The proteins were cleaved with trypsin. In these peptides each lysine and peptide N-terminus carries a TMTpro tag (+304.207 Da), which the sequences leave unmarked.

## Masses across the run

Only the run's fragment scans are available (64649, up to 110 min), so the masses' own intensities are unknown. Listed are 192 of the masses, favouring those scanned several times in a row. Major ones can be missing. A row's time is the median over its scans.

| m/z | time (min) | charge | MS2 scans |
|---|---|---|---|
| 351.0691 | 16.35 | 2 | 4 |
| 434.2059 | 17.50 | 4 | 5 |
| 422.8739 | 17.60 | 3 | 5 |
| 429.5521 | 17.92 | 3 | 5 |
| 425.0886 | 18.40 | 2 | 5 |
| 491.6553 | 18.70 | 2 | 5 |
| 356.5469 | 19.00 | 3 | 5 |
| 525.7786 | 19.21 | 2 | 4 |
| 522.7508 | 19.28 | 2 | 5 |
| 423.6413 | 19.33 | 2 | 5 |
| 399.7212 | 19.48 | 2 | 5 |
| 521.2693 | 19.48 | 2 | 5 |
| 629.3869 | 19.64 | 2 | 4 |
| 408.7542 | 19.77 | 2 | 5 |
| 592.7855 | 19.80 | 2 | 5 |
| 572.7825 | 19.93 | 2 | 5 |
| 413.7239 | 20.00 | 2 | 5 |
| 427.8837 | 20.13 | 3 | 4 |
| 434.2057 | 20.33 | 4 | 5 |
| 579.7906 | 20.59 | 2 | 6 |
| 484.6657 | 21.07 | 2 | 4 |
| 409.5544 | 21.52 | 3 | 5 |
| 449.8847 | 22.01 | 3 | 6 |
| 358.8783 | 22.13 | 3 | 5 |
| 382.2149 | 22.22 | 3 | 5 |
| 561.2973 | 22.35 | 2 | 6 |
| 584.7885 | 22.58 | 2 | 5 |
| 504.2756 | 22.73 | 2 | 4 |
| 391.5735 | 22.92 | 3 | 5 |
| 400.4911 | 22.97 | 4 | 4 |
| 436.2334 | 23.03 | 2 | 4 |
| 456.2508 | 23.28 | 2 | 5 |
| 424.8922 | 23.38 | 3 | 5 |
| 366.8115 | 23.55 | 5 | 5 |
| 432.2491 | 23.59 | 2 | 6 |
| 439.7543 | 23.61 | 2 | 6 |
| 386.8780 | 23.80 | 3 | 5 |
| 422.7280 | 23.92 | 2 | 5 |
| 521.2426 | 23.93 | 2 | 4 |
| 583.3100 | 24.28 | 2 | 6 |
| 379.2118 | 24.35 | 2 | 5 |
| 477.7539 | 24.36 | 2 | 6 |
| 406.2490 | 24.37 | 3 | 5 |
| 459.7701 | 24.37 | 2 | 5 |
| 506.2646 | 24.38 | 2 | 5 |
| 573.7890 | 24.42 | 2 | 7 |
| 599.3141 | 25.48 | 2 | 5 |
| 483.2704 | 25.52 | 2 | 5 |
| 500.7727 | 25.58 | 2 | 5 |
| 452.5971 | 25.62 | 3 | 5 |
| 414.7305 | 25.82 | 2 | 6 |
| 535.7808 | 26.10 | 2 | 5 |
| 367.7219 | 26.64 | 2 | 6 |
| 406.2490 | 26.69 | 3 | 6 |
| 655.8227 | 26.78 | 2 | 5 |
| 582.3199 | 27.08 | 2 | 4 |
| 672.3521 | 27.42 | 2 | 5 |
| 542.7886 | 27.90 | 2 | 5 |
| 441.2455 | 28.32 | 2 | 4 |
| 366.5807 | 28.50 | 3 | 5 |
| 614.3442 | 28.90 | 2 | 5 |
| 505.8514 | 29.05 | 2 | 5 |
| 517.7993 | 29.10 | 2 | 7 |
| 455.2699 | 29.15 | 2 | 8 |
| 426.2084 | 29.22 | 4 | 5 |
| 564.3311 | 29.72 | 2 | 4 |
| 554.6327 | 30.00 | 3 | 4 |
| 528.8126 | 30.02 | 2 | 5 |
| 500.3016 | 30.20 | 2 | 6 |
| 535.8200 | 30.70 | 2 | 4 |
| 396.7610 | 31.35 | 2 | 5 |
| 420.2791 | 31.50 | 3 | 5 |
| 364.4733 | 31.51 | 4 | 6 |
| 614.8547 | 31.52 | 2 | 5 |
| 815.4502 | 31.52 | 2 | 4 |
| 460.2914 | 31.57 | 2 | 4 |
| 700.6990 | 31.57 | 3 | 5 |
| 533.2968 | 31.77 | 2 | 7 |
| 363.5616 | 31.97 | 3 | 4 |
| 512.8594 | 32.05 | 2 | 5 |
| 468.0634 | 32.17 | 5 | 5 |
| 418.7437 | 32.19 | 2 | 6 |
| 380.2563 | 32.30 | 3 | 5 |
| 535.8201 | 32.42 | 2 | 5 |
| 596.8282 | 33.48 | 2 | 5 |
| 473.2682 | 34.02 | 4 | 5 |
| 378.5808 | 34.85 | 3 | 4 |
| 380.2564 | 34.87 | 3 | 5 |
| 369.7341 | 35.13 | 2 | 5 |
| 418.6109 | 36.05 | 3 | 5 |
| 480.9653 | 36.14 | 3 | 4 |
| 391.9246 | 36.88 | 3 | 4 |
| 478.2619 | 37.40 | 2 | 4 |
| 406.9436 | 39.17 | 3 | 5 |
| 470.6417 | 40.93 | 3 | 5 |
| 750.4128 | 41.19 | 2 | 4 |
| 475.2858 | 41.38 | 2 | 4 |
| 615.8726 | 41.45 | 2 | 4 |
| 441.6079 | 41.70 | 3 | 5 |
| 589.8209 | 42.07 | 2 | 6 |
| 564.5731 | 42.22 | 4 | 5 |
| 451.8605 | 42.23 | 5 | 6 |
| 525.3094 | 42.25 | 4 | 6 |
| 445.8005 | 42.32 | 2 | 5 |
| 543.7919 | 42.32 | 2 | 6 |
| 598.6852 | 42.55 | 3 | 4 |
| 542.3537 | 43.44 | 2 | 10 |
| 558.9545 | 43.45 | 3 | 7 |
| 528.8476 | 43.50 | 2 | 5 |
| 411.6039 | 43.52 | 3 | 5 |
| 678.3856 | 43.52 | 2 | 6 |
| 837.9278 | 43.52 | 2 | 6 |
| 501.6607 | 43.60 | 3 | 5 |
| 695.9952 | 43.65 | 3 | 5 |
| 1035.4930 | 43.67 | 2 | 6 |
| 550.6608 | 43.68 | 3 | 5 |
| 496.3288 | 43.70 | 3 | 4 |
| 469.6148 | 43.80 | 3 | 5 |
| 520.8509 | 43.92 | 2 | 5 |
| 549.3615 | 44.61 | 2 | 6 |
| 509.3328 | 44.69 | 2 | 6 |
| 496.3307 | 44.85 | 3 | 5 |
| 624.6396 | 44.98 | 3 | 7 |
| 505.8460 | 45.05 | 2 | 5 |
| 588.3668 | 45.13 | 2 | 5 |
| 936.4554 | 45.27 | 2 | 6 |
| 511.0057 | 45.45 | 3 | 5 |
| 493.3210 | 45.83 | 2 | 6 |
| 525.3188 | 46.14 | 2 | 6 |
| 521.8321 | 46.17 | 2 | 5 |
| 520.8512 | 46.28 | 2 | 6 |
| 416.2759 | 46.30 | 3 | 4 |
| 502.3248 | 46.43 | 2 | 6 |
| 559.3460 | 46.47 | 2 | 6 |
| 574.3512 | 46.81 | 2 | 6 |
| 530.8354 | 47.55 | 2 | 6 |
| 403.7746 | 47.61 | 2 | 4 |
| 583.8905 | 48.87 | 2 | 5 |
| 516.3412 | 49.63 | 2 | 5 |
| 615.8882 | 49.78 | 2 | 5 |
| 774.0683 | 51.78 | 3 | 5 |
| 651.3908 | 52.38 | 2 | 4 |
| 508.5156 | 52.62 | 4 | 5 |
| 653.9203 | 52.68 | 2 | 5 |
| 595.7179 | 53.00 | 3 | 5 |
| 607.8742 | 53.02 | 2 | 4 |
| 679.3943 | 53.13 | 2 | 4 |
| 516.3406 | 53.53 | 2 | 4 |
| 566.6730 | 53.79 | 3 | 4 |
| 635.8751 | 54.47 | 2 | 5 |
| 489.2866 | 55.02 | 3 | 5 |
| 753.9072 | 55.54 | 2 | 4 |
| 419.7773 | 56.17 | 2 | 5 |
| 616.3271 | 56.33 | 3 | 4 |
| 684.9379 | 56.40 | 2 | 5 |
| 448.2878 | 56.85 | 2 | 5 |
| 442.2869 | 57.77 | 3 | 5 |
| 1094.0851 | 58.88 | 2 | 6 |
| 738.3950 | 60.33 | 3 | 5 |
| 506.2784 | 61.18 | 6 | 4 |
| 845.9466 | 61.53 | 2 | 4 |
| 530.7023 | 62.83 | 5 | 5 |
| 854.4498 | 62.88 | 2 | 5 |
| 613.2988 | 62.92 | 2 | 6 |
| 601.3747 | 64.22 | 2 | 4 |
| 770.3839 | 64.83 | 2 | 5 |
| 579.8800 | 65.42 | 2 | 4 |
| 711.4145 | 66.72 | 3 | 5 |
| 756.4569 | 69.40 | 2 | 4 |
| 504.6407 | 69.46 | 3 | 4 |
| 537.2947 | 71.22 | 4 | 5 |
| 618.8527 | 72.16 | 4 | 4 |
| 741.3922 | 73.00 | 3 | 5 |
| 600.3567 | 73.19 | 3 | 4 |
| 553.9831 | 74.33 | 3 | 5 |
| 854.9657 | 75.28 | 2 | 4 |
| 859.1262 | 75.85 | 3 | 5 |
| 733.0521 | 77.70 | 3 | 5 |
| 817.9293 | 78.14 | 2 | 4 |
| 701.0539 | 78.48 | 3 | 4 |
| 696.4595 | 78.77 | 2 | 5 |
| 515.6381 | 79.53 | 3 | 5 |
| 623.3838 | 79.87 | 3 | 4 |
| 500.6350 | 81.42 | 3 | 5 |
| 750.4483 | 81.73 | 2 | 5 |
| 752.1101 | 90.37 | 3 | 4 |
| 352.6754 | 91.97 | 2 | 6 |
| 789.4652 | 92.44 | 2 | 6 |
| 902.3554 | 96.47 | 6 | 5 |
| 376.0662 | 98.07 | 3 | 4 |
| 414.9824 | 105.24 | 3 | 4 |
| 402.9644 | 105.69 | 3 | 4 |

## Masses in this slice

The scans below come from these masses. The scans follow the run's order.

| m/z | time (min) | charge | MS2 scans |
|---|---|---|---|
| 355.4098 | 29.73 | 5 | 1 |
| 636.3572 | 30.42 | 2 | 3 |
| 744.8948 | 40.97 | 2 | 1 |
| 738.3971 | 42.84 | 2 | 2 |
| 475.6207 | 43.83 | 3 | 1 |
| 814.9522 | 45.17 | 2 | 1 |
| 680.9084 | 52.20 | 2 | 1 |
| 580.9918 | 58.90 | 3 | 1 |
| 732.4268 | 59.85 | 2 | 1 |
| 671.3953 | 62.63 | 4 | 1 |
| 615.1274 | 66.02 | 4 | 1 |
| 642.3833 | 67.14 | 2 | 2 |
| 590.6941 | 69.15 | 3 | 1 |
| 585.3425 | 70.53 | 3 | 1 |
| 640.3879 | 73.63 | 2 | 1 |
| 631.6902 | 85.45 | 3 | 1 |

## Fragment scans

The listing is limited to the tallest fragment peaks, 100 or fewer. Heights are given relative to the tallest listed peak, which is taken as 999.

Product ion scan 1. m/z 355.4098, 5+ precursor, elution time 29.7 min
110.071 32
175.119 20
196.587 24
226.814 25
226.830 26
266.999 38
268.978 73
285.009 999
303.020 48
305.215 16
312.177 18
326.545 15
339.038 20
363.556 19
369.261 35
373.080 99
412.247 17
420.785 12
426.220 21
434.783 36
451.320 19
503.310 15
ID: KMHTAGINHR
Probability: 0.90
Other possibilities: none close
Annotation:
b2 2+	434.783
b1 2+	369.261
imm(H)	110.071
y3	426.220
y1	175.119
y2	312.177
b6 3+	412.247
cleaved tag	305.215
b3 2+	503.310

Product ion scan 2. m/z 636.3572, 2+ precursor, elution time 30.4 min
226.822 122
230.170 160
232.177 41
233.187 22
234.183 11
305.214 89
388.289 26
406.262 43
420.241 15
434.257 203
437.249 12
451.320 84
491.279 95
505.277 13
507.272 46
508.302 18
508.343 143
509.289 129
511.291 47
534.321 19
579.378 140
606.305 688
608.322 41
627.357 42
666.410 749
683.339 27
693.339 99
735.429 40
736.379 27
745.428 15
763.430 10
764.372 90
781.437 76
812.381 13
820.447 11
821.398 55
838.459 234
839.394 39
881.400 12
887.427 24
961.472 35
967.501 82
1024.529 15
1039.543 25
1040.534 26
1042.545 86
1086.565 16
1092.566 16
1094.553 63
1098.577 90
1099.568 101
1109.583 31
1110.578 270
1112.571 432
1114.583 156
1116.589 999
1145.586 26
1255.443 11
ID: EGN(+0.98)SAGK
Probability: 0.99
Other possibilities: none close
Annotation:
y4	666.410
b3	606.305
y6	838.459
b1	434.257
y2	508.343
y3	579.378
b4	693.339
b2	491.279
b5	764.372
cleaved tag	305.214
y1	451.320
y5	781.437
b6	821.398
a1	406.262
precursor-H2O 2+	627.357
a5	736.379
y6-H2O	820.447
y5-H2O	763.430

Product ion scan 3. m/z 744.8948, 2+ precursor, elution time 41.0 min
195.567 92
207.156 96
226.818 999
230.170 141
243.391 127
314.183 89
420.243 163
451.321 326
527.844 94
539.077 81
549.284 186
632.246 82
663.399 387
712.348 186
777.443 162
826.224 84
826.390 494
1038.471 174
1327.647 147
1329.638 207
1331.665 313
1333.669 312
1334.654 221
ID: DEYNPDK
Probability: 0.99
Other possibilities: none close
Annotation:
b4	826.390
y3	663.399
y1	451.321
b3	712.348
b2	549.284
b6	1038.471
b1	420.243
y4	777.443

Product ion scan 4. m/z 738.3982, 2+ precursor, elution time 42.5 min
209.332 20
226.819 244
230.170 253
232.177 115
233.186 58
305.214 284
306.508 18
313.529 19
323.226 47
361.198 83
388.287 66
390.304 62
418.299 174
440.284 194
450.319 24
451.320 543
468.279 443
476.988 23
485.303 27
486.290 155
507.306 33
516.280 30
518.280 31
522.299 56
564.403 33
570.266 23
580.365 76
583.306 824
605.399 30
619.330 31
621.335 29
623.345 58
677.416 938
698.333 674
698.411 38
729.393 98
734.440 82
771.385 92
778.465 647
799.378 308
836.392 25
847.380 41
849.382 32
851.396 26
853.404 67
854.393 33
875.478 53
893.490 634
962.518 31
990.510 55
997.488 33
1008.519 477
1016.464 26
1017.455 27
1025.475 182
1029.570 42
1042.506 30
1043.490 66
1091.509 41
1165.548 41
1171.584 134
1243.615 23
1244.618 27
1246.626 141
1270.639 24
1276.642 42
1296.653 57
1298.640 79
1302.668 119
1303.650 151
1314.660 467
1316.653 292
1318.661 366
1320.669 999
ID: YN(+0.98)DTPEK
Probability: 0.99
Other possibilities: none close
Annotation:
y3	677.416
b2	583.306
b3	698.333
y4	778.465
y5	893.490
y1	451.320
y6	1008.519
b1	468.279
b4	799.378
cleaved tag	305.214
a1	440.284
b6	1025.475
precursor-H2O 2+	729.393
a4	771.385
y2	580.365
y6-H2O	990.510
y5-H2O	875.478
a6	997.488

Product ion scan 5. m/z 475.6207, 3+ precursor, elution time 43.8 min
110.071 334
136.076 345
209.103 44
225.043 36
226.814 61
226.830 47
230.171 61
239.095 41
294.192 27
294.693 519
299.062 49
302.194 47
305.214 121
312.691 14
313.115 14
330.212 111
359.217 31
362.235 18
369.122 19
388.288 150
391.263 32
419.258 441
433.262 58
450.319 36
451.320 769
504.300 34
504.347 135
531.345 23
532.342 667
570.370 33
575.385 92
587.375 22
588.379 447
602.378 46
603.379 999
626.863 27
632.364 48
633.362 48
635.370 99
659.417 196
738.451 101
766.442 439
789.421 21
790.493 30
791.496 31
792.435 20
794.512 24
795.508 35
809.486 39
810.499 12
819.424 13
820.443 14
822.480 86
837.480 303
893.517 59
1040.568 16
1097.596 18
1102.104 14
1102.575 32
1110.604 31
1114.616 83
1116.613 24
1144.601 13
ID: NLAYAHK
Probability: 0.99
Other possibilities: none close
Annotation:
b3	603.379
y1	451.320
b2	532.342
y2 2+	294.693
y2	588.379
b1	419.258
b4	766.442
imm(Y)	136.076
imm(H)	110.071
b5	837.480
y3	659.417
a2	504.347
cleaved tag	305.214
y3 2+	330.212
a4	738.451
a3	575.385
y4	822.480
y5	893.517
int. AH	209.103
a5	809.486
y2-H2O	570.370
a1	391.263

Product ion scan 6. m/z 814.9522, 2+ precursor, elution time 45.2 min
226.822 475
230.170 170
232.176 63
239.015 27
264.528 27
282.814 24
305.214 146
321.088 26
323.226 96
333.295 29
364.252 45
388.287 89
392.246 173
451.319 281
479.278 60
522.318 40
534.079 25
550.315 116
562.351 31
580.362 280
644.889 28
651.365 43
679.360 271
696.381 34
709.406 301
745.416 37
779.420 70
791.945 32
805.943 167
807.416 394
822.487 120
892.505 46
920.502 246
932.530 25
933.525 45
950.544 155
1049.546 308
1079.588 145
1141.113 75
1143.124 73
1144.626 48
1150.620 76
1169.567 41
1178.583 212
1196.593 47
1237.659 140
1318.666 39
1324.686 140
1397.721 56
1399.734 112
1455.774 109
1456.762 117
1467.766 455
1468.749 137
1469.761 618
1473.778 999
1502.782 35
ID: SSAEQLEEK
Probability: 0.99
Other possibilities: none close
Annotation:
b5	807.416
b7	1049.546
y3	709.406
y1	451.319
y2	580.362
b4	679.360
b6	920.502
b8	1178.583
b1	392.246
precursor-H2O 2+	805.943
y5	950.544
cleaved tag	305.214
y6	1079.588
y8	1237.659
y4	822.487
b3	550.315
y7	1150.620
a5	779.420
b2	479.278
a6	892.505
y5-NH3	933.525
a1	364.252
a4	651.365
a3	522.318
y2-H2O	562.351
y5-H2O	932.530

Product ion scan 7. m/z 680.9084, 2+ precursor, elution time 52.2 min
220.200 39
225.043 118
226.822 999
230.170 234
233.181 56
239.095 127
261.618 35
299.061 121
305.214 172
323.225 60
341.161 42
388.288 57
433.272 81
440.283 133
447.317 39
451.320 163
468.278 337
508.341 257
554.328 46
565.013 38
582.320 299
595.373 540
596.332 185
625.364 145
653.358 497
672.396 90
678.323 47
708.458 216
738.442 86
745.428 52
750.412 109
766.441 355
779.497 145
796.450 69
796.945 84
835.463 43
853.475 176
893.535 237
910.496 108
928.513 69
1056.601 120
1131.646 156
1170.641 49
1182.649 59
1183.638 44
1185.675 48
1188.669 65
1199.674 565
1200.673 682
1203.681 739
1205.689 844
ID: YNALSGK
Probability: 0.99
Other possibilities: none close
Annotation:
y3	595.373
b3	653.358
b4	766.441
b1	468.278
b2	582.320
y2	508.341
y6	893.535
y4	708.458
b5	853.475
cleaved tag	305.214
y1	451.320
y5	779.497
a3	625.364
a1	440.283
b6	910.496
precursor-NH3 2+	672.396
a4	738.442
a2	554.328
b5-H2O	835.463

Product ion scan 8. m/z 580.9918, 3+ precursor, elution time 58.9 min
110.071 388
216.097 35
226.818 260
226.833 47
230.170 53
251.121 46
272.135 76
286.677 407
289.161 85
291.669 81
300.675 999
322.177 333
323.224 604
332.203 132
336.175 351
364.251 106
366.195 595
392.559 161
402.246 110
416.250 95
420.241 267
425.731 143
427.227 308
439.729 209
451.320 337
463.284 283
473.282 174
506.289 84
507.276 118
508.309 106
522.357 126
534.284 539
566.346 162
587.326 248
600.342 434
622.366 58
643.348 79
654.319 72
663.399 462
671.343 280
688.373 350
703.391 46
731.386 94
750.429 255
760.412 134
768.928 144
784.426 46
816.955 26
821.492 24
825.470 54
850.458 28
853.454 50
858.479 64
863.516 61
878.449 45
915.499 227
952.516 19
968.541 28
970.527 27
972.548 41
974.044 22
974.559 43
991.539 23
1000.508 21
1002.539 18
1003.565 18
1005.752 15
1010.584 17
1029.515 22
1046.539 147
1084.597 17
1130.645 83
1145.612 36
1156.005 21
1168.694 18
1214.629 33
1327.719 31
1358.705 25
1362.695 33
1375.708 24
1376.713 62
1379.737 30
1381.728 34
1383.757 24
ID: ASHMFLSPDK
Probability: 0.99
Other possibilities: none close
Annotation:
b3 2+	300.675
b4 2+	366.195
y3	663.399
b3	600.342
imm(H)	110.071
y1	451.320
b2	463.284
y4	750.429
b5 2+	439.729
y2	566.346
y3 2+	332.203
b4	731.386
b3-H2O 2+	291.669
y5	863.516
a4	703.391
b5	878.449
a5	850.458
b6	991.539
y6	1010.584

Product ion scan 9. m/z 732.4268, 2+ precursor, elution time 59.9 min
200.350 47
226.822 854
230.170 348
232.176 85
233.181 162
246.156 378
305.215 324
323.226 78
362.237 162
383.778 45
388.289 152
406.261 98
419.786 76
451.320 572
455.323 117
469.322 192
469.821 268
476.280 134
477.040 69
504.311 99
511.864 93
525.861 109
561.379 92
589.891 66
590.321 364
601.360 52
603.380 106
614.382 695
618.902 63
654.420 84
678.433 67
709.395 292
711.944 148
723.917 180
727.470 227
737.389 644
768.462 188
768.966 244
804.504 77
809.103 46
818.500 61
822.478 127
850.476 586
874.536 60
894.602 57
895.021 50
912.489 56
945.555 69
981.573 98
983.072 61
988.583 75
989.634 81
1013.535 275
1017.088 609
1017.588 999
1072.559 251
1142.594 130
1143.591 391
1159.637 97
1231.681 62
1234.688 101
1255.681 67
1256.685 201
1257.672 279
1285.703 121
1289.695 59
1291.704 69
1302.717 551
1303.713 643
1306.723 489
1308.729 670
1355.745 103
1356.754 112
ID: GNNFIYK
Probability: 0.99
Other possibilities: none close
Annotation:
y2	614.382
b4	737.389
b5	850.476
y1	451.320
b3	590.321
cleaved tag	305.215
a4	709.395
b6	1013.535
y3	727.470
precursor-NH3 2+	723.917
b1	362.237
b2	476.280
a5	822.478
y5	988.583
y4	874.536

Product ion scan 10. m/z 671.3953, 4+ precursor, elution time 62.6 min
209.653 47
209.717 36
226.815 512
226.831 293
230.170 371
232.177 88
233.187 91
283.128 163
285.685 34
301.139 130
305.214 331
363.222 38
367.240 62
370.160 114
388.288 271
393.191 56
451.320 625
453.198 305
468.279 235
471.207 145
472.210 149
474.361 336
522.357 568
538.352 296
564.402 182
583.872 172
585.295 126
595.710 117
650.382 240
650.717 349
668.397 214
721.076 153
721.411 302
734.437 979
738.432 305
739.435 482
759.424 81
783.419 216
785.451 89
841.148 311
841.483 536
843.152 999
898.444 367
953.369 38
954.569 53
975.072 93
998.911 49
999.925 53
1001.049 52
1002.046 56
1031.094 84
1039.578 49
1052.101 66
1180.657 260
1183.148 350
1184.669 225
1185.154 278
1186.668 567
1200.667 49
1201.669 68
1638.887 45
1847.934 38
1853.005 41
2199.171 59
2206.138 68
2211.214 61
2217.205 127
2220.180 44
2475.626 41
ID: YLSDDKWKPDAK
Probability: 0.99
Other possibilities: none close
Annotation:
y4	734.437
y1	451.320
y2	522.357
b5	898.444
b8 3+ 13C	650.717
cleaved tag	305.214
b10 3+ 13C	721.411
b8 3+	650.382
b1	468.279
b4	783.419
b3	668.397
y5 2+	583.872
b10 3+	721.076
y7 3+	595.710
b8 2+	975.072

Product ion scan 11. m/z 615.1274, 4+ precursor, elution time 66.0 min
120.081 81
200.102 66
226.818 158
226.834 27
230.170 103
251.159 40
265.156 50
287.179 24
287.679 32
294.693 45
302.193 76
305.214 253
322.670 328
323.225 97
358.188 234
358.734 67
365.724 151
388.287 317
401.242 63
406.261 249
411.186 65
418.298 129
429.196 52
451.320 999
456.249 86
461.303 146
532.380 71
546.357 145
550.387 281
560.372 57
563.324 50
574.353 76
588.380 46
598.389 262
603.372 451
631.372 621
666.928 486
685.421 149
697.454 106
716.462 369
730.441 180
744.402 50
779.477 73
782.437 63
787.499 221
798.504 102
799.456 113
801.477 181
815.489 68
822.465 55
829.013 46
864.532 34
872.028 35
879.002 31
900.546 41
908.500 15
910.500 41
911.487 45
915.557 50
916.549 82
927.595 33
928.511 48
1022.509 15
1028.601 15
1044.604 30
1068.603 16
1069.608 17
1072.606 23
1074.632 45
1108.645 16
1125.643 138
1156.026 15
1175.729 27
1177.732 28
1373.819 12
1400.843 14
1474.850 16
ID: TPAGVAVKPTETFVK
Probability: 0.99
Other possibilities: none close
Annotation:
y1	451.320
b4	631.372
b8 2+	666.928
y2	550.387
cleaved tag	305.214
b1	406.261
b6	801.477
b5	730.441
a3	546.357
y7	1125.643
y3	697.454
y4	798.504
imm(F)	120.081
b3	574.353
y8 2+	779.477
y2-H2O	532.380
int. PTET	429.196
y7 2+	563.324
y9 2+	829.013
b7	900.546
y10 2+	864.532
y6	1028.601

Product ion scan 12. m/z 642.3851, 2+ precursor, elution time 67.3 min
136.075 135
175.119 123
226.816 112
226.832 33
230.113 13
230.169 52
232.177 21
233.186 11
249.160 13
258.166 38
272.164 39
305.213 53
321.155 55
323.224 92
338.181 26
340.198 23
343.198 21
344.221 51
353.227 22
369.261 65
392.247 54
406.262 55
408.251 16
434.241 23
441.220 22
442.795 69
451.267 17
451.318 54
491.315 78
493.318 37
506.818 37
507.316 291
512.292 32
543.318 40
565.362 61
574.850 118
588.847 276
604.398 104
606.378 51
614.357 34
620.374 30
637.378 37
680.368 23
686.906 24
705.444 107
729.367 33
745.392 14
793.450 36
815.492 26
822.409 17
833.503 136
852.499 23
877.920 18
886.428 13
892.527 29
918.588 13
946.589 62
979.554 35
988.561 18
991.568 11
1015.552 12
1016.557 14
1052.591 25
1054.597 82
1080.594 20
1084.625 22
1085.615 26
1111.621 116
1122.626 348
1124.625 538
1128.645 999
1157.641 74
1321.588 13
ID: SVLTQLYR
Probability: 0.99
Other possibilities: none close
Annotation:
b5	833.503
imm(Y)	136.075
y1	175.119
b4	705.444
b3	604.398
b2	491.315
b6	946.589
y2-NH3	321.155
b1	392.247
cleaved tag	305.213
y6	793.450
y7	892.527
b5-H2O	815.492
y2	338.181
y5	680.368
y3-NH3	434.241
y3	451.267
a6	918.588

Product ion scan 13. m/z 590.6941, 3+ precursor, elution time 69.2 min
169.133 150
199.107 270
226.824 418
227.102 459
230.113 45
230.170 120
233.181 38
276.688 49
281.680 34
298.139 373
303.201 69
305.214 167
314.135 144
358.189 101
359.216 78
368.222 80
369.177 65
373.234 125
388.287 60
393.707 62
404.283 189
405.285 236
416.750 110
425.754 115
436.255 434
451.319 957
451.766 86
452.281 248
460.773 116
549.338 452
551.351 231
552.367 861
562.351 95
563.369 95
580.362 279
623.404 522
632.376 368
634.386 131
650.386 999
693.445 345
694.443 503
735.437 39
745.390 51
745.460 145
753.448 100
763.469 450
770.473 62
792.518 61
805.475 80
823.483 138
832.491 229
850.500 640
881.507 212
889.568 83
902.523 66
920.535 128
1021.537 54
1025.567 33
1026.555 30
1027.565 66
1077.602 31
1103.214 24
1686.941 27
ID: FVTTQPVIEK
Probability: 0.99
Other possibilities: none close
Annotation:
y1	451.319
y3	693.445
y2	580.362
b1	452.281
b2	551.351
b5	881.507
cleaved tag	305.214
b3-H2O	634.386
b4	753.448
y2-H2O	562.351
y5	889.568
y4	792.518
b4-H2O	735.437
y2-H2O 2+	281.680

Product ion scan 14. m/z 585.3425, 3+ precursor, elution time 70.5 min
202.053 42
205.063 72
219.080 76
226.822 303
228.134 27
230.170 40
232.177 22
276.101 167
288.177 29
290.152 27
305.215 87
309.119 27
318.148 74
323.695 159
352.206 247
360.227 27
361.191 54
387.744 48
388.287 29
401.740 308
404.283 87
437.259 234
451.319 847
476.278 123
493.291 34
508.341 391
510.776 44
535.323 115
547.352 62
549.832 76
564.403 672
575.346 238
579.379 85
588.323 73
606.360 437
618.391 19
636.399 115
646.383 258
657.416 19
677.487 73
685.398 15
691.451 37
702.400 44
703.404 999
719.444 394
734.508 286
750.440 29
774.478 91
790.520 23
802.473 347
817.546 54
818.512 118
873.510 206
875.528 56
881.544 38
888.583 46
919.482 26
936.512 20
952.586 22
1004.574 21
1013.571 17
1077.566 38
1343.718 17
ID: VMALVGENGAGK
Probability: 0.99
Other possibilities: none close
Annotation:
y1	451.319
b3	606.360
b4	719.444
y2	508.341
b5	818.512
y4	636.399
b2	535.323
b1	404.283
cleaved tag	305.215
y3	579.379
b6	875.528
a4	691.451
y5	750.440
y7-NH3	919.482
a5	790.520
b7	1004.574
y7	936.512
y4-H2O	618.391
Likely also present: GNVAGVAM(+15.99)GLIK/3 at m/z 585.35, with b2 476.278, y2 564.403, b3 575.346, b4 646.383, y3 677.487, b5 703.404, y4 734.508, b6 802.473, b7 873.510, y5 881.544, y6 952.586, b9 1077.566

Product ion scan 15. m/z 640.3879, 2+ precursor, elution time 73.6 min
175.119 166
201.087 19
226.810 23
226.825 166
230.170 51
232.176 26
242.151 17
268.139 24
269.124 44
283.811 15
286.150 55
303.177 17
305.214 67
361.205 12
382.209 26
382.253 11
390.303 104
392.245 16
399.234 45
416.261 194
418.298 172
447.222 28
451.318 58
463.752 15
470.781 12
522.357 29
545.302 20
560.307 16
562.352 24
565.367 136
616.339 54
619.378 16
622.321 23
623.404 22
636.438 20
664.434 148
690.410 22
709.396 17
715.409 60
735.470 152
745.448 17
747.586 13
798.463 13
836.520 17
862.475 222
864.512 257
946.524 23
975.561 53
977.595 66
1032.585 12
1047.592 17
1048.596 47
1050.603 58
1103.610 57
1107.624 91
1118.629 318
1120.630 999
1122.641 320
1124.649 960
ID: IFVAELQR
Probability: 0.99
Other possibilities: none close
Annotation:
b5	864.512
y7	862.475
y3	416.261
b1	418.298
y1	175.119
b4	735.470
b3	664.434
b2	565.367
a1	390.303
cleaved tag	305.214
b6	977.595
y6	715.409
y2-NH3	286.150
y5	616.339
y3-NH3	399.234
int. FVAE	447.222
a3	636.438
y4	545.302
a5	836.520
y2	303.177

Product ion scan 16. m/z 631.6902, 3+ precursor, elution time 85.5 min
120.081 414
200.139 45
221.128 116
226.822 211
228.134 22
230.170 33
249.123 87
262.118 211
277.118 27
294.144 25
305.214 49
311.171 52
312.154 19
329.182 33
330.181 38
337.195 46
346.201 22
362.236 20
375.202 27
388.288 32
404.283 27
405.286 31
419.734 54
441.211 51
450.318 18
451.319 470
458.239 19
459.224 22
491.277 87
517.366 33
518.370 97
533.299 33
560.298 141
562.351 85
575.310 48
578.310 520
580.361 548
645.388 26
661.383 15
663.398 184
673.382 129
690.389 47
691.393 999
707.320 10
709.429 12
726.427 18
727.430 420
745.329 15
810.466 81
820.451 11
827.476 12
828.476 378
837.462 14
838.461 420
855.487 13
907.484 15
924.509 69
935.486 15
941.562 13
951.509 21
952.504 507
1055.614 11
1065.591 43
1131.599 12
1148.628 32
ID: GESIFNITFEK
Probability: 0.99
Other possibilities: none close
Annotation:
b4	691.393
y2	580.361
b3	578.310
b6	952.504
y1	451.319
y3	727.430
b5	838.461
imm(F)	120.081
y4	828.476
int. FN	262.118
a4	663.398
b3-H2O	560.298
b4-H2O	673.382
int. TF-CO	221.128
int. TF	249.123
b2	491.277
y2-H2O	562.351
y4-H2O	810.466
a6	924.509
int. NIT-H2O	311.171
cleaved tag	305.214
int. NI-CO	200.139
b7	1065.591
int. NIT	329.182
b8-H2O	1148.628
int. FE	277.118
int. IFN	375.202
int. NI	228.134
b1	362.236
b6-NH3	935.486
y5	941.562
b5-H2O	820.451

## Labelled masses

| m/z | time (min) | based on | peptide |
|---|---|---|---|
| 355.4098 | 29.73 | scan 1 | KMHTAGINHR |
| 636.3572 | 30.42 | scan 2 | EGN(+0.98)SAGK |
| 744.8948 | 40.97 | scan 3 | DEYNPDK |
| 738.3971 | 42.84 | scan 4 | YN(+0.98)DTPEK |
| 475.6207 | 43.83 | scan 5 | NLAYAHK |
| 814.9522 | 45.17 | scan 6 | SSAEQLEEK |
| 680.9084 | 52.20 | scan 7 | YNALSGK |
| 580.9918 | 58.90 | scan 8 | ASHMFLSPDK |
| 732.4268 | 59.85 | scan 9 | GNNFIYK |
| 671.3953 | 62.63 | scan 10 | YLSDDKWKPDAK |
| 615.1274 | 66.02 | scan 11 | TPAGVAVKPTETFVK |
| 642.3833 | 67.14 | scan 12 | SVLTQLYR |
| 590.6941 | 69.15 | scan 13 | FVTTQPVIEK |
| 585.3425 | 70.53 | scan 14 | VMALVGENGAGK |
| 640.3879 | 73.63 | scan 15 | IFVAELQR |
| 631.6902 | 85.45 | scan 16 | GESIFNITFEK |